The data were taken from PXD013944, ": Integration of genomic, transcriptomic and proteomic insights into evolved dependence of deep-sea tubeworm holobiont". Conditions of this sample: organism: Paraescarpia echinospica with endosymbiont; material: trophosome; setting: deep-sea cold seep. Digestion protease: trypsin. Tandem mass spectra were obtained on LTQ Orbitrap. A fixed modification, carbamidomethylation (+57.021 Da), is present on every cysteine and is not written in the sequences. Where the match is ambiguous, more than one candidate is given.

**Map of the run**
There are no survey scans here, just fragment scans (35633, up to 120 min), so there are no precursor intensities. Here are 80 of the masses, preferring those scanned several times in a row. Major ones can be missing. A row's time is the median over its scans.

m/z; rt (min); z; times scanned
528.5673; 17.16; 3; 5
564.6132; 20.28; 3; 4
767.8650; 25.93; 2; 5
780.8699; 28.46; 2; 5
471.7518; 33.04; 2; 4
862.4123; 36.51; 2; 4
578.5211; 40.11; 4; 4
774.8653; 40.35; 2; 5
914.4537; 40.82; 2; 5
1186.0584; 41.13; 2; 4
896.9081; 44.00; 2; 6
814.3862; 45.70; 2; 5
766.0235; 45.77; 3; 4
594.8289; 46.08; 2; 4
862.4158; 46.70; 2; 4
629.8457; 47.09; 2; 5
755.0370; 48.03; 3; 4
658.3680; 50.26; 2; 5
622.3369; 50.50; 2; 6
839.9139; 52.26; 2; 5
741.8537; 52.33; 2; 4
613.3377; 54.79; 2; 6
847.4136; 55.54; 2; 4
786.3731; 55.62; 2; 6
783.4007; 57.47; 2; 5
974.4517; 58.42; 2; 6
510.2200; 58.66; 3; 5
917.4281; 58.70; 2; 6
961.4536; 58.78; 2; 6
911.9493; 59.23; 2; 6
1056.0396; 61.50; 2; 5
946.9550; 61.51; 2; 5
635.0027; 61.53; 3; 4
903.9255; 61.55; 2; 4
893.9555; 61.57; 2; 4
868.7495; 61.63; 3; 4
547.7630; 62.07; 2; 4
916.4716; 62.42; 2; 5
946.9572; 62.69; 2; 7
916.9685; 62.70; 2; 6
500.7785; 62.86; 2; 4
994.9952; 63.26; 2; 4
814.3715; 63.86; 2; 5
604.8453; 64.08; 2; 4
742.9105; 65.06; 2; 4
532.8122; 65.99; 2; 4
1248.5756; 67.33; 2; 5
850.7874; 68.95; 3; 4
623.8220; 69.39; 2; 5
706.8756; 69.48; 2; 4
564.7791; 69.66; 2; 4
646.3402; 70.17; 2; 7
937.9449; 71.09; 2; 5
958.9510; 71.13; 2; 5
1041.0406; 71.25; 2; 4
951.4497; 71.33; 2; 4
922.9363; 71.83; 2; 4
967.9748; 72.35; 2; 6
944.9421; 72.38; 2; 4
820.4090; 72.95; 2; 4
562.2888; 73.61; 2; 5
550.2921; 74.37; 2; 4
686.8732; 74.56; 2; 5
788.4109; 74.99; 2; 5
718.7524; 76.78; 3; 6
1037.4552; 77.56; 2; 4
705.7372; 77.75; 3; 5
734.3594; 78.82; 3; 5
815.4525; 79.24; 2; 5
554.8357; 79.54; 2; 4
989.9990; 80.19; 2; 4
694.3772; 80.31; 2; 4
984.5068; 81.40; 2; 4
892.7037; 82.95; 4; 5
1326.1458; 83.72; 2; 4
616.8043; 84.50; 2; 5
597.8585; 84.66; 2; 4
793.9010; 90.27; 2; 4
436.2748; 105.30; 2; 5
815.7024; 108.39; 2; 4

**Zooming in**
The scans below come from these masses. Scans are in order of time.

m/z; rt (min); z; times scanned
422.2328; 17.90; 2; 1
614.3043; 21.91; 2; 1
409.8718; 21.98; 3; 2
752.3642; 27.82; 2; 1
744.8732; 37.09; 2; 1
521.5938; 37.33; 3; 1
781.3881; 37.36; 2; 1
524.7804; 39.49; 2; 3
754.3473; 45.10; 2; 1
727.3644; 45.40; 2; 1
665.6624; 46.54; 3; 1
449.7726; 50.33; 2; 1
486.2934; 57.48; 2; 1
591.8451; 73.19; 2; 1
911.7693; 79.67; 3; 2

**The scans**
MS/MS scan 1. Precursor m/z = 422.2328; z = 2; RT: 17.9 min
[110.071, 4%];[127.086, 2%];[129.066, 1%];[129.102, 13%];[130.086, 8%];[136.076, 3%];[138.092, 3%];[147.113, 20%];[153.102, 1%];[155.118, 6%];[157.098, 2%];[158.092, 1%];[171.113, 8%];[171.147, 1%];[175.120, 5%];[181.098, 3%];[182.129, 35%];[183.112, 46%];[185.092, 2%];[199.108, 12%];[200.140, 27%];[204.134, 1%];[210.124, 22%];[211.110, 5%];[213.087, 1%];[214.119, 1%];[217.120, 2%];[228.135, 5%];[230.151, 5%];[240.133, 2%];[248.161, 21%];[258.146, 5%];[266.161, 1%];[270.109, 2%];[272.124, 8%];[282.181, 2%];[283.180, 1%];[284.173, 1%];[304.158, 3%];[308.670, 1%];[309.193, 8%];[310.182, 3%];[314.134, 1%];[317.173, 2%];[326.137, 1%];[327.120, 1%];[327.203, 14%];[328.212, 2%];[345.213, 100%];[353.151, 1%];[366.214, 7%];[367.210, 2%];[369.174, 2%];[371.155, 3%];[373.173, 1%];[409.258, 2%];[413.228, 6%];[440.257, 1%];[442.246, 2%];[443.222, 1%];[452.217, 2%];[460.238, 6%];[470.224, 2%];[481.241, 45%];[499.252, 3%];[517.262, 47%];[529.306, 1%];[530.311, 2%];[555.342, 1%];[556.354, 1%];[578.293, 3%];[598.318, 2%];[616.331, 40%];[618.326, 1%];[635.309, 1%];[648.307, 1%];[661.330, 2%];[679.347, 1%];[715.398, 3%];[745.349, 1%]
Fragment assignments: y1-H2O at 129.102 | y1-NH3 at 130.086 | y1 at 147.113 | int VG at 157.098 | int PT-CO at 171.113 | int PT-H2O at 181.098 | int DP-CO at 185.092 | int PT at 199.108 | a2 at 200.140 | b2-H2O at 210.124 | b2-NH3 at 211.110 | int DP at 213.087 | b2 at 228.135 | y2-H2O at 230.151 | y2 at 248.161 | int GDP at 270.109 | int VGD at 272.124 | y6 2+ at 308.670 | b3-H2O at 309.193 | int DPT at 314.134 | b3 at 327.203 | y3 at 345.213 | b4-H2O at 366.214 | int VGDP at 369.174 | int GDPT at 371.155 | parent-H2O 2+ at 413.228 | y4 at 460.238 | b5-H2O at 481.241 | b5 at 499.252 | y5 at 517.262 | b6-H2O at 578.293 | y6-H2O at 598.318 | y6 at 616.331 | b7-H2O at 679.347 | y7 at 715.398
ID: QVVGDPTK
Estimated confidence: almost certain

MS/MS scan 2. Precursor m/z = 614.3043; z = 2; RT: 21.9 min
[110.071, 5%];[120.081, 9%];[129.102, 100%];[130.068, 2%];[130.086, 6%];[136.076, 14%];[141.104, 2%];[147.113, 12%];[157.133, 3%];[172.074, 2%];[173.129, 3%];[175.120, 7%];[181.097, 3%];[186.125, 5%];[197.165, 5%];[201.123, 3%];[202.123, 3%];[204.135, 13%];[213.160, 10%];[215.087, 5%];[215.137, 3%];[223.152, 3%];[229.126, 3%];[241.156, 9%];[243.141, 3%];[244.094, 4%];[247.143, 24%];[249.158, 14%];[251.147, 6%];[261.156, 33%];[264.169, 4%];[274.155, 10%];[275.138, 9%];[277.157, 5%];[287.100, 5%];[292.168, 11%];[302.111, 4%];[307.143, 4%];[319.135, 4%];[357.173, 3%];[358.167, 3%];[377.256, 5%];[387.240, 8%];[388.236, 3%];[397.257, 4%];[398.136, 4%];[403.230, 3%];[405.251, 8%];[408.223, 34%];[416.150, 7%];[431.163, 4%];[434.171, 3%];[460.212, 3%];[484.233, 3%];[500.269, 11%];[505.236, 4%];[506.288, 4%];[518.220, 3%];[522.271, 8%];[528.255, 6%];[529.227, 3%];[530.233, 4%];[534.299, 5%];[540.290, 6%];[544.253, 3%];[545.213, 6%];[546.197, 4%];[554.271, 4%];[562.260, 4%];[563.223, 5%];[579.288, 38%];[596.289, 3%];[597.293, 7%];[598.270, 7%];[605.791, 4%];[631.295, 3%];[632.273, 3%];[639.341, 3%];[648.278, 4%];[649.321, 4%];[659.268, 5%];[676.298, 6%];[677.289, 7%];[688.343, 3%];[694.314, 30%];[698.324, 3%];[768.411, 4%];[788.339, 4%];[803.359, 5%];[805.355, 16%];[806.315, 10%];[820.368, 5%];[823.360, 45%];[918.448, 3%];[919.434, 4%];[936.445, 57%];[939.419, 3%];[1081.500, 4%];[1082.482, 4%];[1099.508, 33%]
Fragment assignments: Imm-F at 120.081 | y1-H2O at 129.102 | y1-NH3 at 130.086 | Imm-Y at 136.076 | y1 at 147.113 | int GN at 172.074 | y2-H2O at 186.125 | y2 at 204.135 | int YI-CO at 249.158 | y3 at 261.156 | a2 at 264.169 | b2-H2O at 274.155 | b2-NH3 at 275.138 | int YI at 277.157 | int DGN at 287.100 | b2 at 292.168 | a3 at 377.256 | b3-H2O at 387.240 | b3 at 405.251 | y4 at 408.223 | int DGNF at 434.171 | y9-NH3 2+ at 460.212 | b8 2+ at 484.233 | y5-NH3 at 505.236 | y5 at 522.271 | b4 at 534.299 | y6-NH3 at 562.260 | y6 at 579.288 | parent-NH3 2+ at 605.791 | b5 at 649.321 | y7-H2O at 676.298 | y7-NH3 at 677.289 | b6-H2O at 688.343 | y7 at 694.314 | b7-NH3 at 803.359 | y8-H2O at 805.355 | y8 at 823.360 | y9-H2O at 918.448 | y9 at 936.445 | b10 at 1081.500 | y10-NH3 at 1082.482 | y10 at 1099.508
ID: KYIEDGNFGGK
Estimated confidence: almost certain

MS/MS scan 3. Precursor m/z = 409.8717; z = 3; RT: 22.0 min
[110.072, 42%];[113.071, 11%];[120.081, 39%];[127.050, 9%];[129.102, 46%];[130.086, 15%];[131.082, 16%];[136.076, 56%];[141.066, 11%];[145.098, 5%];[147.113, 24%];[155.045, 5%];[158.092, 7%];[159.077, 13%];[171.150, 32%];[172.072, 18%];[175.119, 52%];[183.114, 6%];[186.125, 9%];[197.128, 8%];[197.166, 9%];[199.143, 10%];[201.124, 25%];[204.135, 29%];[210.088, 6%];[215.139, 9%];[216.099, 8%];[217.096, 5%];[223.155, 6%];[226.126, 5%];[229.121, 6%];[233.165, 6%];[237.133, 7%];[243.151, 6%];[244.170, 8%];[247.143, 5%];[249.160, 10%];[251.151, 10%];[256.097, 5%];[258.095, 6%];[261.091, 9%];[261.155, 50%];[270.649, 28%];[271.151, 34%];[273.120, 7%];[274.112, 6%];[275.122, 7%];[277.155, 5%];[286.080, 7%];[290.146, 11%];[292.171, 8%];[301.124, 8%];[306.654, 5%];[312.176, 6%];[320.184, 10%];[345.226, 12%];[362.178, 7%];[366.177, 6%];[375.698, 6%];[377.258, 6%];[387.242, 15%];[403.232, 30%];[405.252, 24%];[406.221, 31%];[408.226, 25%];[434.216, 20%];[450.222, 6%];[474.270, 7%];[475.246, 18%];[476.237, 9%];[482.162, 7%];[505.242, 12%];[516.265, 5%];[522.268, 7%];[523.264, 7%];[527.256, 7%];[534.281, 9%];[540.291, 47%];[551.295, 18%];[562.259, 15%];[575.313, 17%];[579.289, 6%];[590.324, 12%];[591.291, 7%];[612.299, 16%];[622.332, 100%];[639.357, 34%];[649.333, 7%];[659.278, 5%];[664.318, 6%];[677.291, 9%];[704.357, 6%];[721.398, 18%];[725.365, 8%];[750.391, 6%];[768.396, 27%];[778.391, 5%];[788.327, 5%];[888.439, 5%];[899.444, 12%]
The same neutral mass as scan 2, at another charge and at about the same time. The peaks in common include that scan's b3, y1, y2, y3, y4, y5 and y6.
Fragment assignments: Imm-F at 120.081 | y1-H2O at 129.102 | y1-NH3 at 130.086 | y3 2+ at 131.082 | Imm-Y at 136.076 | y1 at 147.113 | y2-H2O at 186.125 | y2 at 204.135 | y3 at 261.155 | y8 3+ at 275.122 | y6 2+ at 290.146 | a3 at 377.258 | b3-H2O at 387.242 | b3 at 405.252 | y4 at 408.226 | y5-NH3 at 505.242 | y5 at 522.268 | y6-NH3 at 562.259 | y6 at 579.289 | y7-NH3 at 677.291
ID: KYIEDGNFGGK
Estimated confidence: almost certain
Likely also present: GTGNMEVHLDR, charge 3, m/z 410.20; its peaks: b2 at 159.077 | y1 at 175.119 | b3 at 216.099 | y3 at 403.232 | y4 at 540.291 | y5 at 639.357 | y7 at 899.444

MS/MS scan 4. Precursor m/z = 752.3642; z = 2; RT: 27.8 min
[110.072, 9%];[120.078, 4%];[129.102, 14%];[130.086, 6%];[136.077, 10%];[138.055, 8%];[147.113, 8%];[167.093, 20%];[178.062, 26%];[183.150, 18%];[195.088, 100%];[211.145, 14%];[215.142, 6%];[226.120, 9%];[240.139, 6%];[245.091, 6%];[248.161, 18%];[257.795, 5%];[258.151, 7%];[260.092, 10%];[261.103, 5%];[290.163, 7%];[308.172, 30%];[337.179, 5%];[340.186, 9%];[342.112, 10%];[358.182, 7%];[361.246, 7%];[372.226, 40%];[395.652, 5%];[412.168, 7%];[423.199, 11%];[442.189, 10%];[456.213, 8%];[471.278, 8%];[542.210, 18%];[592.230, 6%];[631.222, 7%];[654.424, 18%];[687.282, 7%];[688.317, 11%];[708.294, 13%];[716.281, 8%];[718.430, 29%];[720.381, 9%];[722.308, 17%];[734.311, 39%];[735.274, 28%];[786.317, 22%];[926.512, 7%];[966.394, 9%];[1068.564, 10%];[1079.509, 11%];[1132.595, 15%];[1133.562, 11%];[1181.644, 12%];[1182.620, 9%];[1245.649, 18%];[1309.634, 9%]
Fragment assignments: Imm-H at 110.072 | y1-H2O at 129.102 | y1-NH3 at 130.086 | y1 at 147.113 | a2 at 167.093 | b2 at 195.088 | y2 at 248.161 | b3-H2O at 290.163 | b3 at 308.172 | int PM[+15.9949]L at 358.182 | y3 at 361.246 | b4 at 423.199 | b8 2+ at 442.189 | y6-CH4SO at 654.424 | b7-CH4SO at 722.308 | b7 at 786.317 | y11-CH4SO at 1245.649 | y11 at 1309.634
ID: GHLDTM[+15.9949]DPM[+15.9949]LITK
Estimated confidence: almost certain

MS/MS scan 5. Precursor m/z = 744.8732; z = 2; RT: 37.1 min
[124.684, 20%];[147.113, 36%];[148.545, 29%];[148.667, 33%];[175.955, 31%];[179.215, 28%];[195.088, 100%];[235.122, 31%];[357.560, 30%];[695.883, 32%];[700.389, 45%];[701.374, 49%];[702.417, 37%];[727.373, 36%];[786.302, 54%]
Fragment assignments: y1 at 147.113 | b2 at 195.088 | y6 at 702.417 | b7 at 786.302
ID: GHLDTM[+15.9949]DPMLITK via the M+1 peak
Estimated confidence: about even

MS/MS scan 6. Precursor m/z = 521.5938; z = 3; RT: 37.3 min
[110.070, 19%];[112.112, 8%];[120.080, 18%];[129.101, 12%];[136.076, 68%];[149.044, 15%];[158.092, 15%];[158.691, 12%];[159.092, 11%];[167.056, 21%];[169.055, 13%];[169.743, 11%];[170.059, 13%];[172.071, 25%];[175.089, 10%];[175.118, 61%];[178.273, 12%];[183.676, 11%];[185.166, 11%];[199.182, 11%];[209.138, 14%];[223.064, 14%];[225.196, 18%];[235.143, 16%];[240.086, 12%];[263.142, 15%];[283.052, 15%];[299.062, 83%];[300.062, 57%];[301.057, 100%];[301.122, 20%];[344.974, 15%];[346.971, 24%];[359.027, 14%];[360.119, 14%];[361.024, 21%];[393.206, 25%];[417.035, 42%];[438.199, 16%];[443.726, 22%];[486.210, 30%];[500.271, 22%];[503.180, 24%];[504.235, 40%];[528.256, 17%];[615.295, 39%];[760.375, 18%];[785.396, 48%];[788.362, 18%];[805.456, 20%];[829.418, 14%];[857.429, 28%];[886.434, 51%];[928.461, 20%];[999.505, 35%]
Fragment assignments: Imm-H at 110.070 | Imm-Y at 136.076 | y1-NH3 at 158.092 | b2 at 172.071 | y1 at 175.118 | b3 at 301.122 | y7 2+ at 393.206 | y8 2+ at 443.726 | y9 2+ at 500.271 | y4 at 528.256 | y5 at 615.295 | y7 at 785.396 | y8 at 886.434 | y9 at 999.505
ID: NGEYVLTGLSHTDR via the M+1 peak
Estimated confidence: almost certain

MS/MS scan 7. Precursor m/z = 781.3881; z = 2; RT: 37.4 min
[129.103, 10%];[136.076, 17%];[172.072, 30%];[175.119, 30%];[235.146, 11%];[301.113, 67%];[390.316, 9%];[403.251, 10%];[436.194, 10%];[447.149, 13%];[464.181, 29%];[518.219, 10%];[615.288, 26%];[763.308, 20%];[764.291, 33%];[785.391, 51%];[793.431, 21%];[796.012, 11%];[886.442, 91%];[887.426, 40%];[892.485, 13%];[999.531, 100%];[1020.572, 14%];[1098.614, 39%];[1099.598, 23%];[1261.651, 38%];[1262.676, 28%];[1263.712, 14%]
Fragment assignments: Imm-Y at 136.076 | b2 at 172.072 | y1 at 175.119 | b3 at 301.113 | b4-NH3 at 447.149 | b4 at 464.181 | y5 at 615.288 | y7 at 785.391 | y8 at 886.442 | y9 at 999.531 | y11 at 1261.651
ID: NGEYVLTGLSHTDR
Estimated confidence: almost certain

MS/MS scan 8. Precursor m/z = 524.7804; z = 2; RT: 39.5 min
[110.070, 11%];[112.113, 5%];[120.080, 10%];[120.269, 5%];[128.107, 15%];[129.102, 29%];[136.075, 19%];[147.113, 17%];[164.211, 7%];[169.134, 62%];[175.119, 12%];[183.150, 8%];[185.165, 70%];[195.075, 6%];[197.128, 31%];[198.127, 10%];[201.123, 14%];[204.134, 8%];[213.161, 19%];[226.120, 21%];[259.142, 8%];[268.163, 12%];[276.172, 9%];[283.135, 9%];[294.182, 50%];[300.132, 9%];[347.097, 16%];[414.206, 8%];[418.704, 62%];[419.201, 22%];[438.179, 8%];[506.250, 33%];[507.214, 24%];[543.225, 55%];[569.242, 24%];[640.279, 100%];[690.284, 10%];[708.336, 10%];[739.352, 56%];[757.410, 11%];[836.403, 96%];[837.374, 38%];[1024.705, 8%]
Fragment assignments: Imm-F at 120.080 | y1-H2O at 129.102 | y1 at 147.113 | int VP-CO at 169.134 | a2 at 185.165 | int VP at 197.128 | b2 at 213.161 | y2-H2O at 276.172 | y2 at 294.182 | y7 2+ at 418.704 | int PVACD at 543.225 | y4 at 569.242 | y5 at 640.279 | y6 at 739.352 | y7 at 836.403
ID: LVPVACDFK
Estimated confidence: almost certain

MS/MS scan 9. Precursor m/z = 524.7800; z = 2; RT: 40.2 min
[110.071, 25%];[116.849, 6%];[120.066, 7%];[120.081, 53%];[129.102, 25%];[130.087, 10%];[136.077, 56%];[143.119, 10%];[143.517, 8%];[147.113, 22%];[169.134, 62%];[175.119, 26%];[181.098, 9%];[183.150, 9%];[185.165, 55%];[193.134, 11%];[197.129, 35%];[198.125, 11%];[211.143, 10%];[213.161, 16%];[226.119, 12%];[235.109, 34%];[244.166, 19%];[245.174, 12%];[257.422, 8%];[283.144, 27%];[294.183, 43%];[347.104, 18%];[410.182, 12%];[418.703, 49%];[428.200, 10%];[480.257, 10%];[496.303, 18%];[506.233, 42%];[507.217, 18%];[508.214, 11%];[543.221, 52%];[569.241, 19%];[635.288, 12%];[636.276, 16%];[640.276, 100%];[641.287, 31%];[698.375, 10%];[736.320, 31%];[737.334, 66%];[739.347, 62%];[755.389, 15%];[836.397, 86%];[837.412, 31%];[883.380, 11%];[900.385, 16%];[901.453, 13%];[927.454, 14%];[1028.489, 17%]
Same precursor as scan 8. Recurring here: that scan's b2, y1, y2, y4, y5, y6, y7 and y7 2+.
Fragment assignments: Imm-F at 120.081 | y1-H2O at 129.102 | y1-NH3 at 130.087 | y1 at 147.113 | a2 at 185.165 | b2 at 213.161 | y2 at 294.183 | int ACD at 347.104 | y7 2+ at 418.703 | int PVAC at 428.200 | y4 at 569.241 | y5 at 640.276 | y6 at 739.347 | b7 at 755.389 | y7 at 836.397
ID: LVPVACDFK
Estimated confidence: almost certain

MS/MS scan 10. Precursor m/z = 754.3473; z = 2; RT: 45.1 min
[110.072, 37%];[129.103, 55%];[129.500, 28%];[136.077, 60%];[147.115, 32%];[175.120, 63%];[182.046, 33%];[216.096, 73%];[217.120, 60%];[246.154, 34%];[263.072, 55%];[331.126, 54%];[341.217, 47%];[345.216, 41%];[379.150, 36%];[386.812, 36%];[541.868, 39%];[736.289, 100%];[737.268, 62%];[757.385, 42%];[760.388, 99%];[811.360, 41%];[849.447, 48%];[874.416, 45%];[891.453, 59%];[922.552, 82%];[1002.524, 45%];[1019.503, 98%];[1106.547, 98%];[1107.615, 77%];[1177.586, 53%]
Fragment assignments: y1 at 175.120 | b2 at 216.096 | y2 at 246.154 | b3 at 331.126 | y8-NH3 at 874.416 | y8 at 891.453 | y9 at 1019.503 | y10 at 1106.547 | y11 at 1177.586
ID: TNDASQMMQGVVAR
Estimated confidence: highly likely

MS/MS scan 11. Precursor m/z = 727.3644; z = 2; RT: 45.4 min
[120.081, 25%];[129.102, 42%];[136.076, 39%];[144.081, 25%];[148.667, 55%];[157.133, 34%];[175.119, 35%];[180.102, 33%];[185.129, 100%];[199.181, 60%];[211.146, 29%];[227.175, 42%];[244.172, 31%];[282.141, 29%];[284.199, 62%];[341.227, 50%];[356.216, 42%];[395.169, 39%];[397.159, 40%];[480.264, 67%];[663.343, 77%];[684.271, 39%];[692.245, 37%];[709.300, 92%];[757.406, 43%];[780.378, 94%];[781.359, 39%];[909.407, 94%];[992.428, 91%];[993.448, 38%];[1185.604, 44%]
Fragment assignments: Imm-F at 120.081 | a2 at 157.133 | y1 at 175.119 | b2 at 185.129 | b3 at 284.199 | y4 at 480.264 | y8 at 780.378 | y9 at 909.407
ID: AIVIM[+15.9949]EGGADTGFR via the M+1 peak
Estimated confidence: highly likely

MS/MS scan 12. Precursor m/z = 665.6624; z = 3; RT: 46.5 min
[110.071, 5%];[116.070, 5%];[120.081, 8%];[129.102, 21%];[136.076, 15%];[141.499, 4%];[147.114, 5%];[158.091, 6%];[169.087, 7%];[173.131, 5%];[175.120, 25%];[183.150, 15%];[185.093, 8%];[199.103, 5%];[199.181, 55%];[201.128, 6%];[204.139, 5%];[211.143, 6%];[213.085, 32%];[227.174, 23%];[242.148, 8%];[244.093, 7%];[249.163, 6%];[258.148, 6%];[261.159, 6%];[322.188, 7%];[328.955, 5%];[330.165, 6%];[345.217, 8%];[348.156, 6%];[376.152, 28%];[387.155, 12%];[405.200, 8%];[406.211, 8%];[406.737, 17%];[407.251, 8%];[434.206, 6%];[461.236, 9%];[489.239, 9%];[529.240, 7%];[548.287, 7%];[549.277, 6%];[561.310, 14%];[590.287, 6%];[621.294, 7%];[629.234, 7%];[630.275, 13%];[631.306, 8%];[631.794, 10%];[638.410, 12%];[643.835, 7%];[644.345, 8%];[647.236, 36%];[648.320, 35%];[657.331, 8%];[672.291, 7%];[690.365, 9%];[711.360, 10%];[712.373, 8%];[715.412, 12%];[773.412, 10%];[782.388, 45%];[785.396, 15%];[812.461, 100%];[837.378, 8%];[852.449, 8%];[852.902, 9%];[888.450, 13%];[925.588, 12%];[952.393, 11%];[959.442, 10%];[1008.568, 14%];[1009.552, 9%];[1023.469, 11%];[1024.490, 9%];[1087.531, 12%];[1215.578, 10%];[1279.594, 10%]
Fragment assignments: Imm-Y at 136.076 | y1-NH3 at 158.091 | y1 at 175.120 | a2 at 199.181 | b2 at 227.174 | y5 at 561.310 | y6 at 690.365 | b6 at 715.412 | y7 at 837.378 | y9 at 1023.469 | y11-CH4SO at 1215.578 | y11 at 1279.594
ID: LLPDYLQQADM[+15.9949]ESNGKR via the M+1 peak
Estimated confidence: more likely than not

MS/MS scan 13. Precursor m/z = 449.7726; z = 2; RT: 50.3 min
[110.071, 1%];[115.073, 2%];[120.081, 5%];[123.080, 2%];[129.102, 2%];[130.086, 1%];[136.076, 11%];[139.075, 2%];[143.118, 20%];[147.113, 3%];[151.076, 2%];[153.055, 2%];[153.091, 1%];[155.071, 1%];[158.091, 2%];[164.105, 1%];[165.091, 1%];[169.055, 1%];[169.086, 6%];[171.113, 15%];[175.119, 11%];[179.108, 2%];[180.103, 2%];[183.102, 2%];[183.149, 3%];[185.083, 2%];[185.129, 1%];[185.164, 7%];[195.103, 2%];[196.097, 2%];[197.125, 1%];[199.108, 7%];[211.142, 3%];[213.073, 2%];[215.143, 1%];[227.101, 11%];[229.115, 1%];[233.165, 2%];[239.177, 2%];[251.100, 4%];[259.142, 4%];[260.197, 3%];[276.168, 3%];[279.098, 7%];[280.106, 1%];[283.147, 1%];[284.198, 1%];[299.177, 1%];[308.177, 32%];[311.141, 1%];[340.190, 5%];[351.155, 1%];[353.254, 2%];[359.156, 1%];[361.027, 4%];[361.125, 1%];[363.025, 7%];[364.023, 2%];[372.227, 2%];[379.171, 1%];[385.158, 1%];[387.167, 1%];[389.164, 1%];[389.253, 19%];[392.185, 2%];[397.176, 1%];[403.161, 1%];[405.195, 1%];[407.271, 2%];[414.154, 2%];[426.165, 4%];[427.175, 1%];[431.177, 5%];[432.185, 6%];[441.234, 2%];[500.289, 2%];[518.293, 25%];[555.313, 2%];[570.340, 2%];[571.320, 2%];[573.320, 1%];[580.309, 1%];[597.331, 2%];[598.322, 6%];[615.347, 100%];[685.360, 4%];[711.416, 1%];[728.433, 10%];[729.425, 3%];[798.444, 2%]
Fragment assignments: a2 at 143.118 | y1-NH3 at 158.091 | b2 at 171.113 | y1 at 175.119 | int PE-CO at 199.108 | int PE at 227.101 | y2-NH3 at 259.142 | y2 at 276.168 | b3 at 284.198 | y5 2+ at 308.177 | int LPE at 340.190 | y3-NH3 at 372.227 | y3 at 389.253 | int PEIT at 441.234 | y4-H2O at 500.289 | y4 at 518.293 | y5-H2O at 597.331 | y5-NH3 at 598.322 | y5 at 615.347 | y6 at 728.433
ID: GLLPEITR
Estimated confidence: almost certain

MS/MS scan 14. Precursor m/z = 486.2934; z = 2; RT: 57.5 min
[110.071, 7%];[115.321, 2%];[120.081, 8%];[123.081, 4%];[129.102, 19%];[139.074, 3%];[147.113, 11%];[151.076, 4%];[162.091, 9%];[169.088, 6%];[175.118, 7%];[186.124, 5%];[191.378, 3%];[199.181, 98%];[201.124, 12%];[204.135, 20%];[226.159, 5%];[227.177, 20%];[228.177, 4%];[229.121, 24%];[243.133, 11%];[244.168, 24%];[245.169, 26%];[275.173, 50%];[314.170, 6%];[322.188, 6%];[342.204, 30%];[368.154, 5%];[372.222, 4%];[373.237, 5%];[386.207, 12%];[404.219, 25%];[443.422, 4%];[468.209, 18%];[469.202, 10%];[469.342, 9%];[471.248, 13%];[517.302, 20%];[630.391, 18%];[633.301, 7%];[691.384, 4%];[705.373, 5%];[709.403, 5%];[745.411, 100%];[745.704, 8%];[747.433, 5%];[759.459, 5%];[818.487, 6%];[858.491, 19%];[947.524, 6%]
Fragment assignments: y1-H2O at 129.102 | y1 at 147.113 | y2-H2O at 186.124 | a2 at 199.181 | int ID-CO at 201.124 | y2 at 204.135 | b2 at 227.177 | int ID at 229.121 | int LE at 243.133 | y3 at 275.173 | int LEA at 314.170 | b3 at 342.204 | y4-H2O at 386.207 | y4 at 404.219 | int DLLE at 471.248 | y5 at 517.302 | y6 at 630.391 | y7 at 745.411 | y8 at 858.491
ID: LIDLLEAGK
Estimated confidence: almost certain

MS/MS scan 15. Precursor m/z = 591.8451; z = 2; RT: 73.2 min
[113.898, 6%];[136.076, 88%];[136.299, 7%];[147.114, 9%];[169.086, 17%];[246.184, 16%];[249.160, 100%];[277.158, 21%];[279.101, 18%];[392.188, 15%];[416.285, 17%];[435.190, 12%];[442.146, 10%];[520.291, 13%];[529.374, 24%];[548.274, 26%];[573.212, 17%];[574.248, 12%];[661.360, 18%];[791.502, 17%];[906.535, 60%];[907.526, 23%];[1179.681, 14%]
Fragment assignments: Imm-Y at 136.076 | y1 at 147.114 | y2 at 246.184 | a2 at 249.160 | b2 at 277.158 | int DY at 279.101 | b3 at 392.188 | y4 at 416.285 | y5 at 529.374 | y7 at 791.502 | y8 at 906.535
ID: YIDYVLGIVK
Estimated confidence: almost certain

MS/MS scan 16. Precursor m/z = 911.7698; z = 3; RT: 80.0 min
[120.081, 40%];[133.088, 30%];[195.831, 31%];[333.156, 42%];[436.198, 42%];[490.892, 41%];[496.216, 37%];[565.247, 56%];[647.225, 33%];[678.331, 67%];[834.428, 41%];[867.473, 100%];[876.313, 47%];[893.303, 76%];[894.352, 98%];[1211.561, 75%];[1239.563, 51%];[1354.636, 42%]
Fragment assignments: Imm-F at 120.081 | b3 at 333.156 | y3 at 436.198 | b4 at 496.216 | y4 at 565.247 | y5 at 678.331 | y7 at 834.428 | y11 at 1239.563
ID: NAFYAQSGGVTAVINSSACGVIETCR via the M+1 peak
Estimated confidence: highly likely

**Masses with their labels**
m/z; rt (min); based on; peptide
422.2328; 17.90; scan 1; QVVGDPTK
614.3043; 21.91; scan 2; KYIEDGNFGGK
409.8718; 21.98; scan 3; KYIEDGNFGGK
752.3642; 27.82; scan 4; GHLDTM[+15.9949]DPM[+15.9949]LITK
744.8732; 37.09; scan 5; GHLDTM[+15.9949]DPMLITK via the M+1 peak (only a guess)
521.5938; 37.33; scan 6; NGEYVLTGLSHTDR via the M+1 peak
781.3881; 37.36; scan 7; NGEYVLTGLSHTDR
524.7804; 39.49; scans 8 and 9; LVPVACDFK
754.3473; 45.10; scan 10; TNDASQMMQGVVAR
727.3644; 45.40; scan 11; AIVIM[+15.9949]EGGADTGFR via the M+1 peak
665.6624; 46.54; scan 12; LLPDYLQQADM[+15.9949]ESNGKR via the M+1 peak (uncertain)
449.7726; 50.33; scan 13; GLLPEITR
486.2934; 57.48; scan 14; LIDLLEAGK
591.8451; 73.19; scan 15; YIDYVLGIVK
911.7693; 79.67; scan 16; NAFYAQSGGVTAVINSSACGVIETCR via the M+1 peak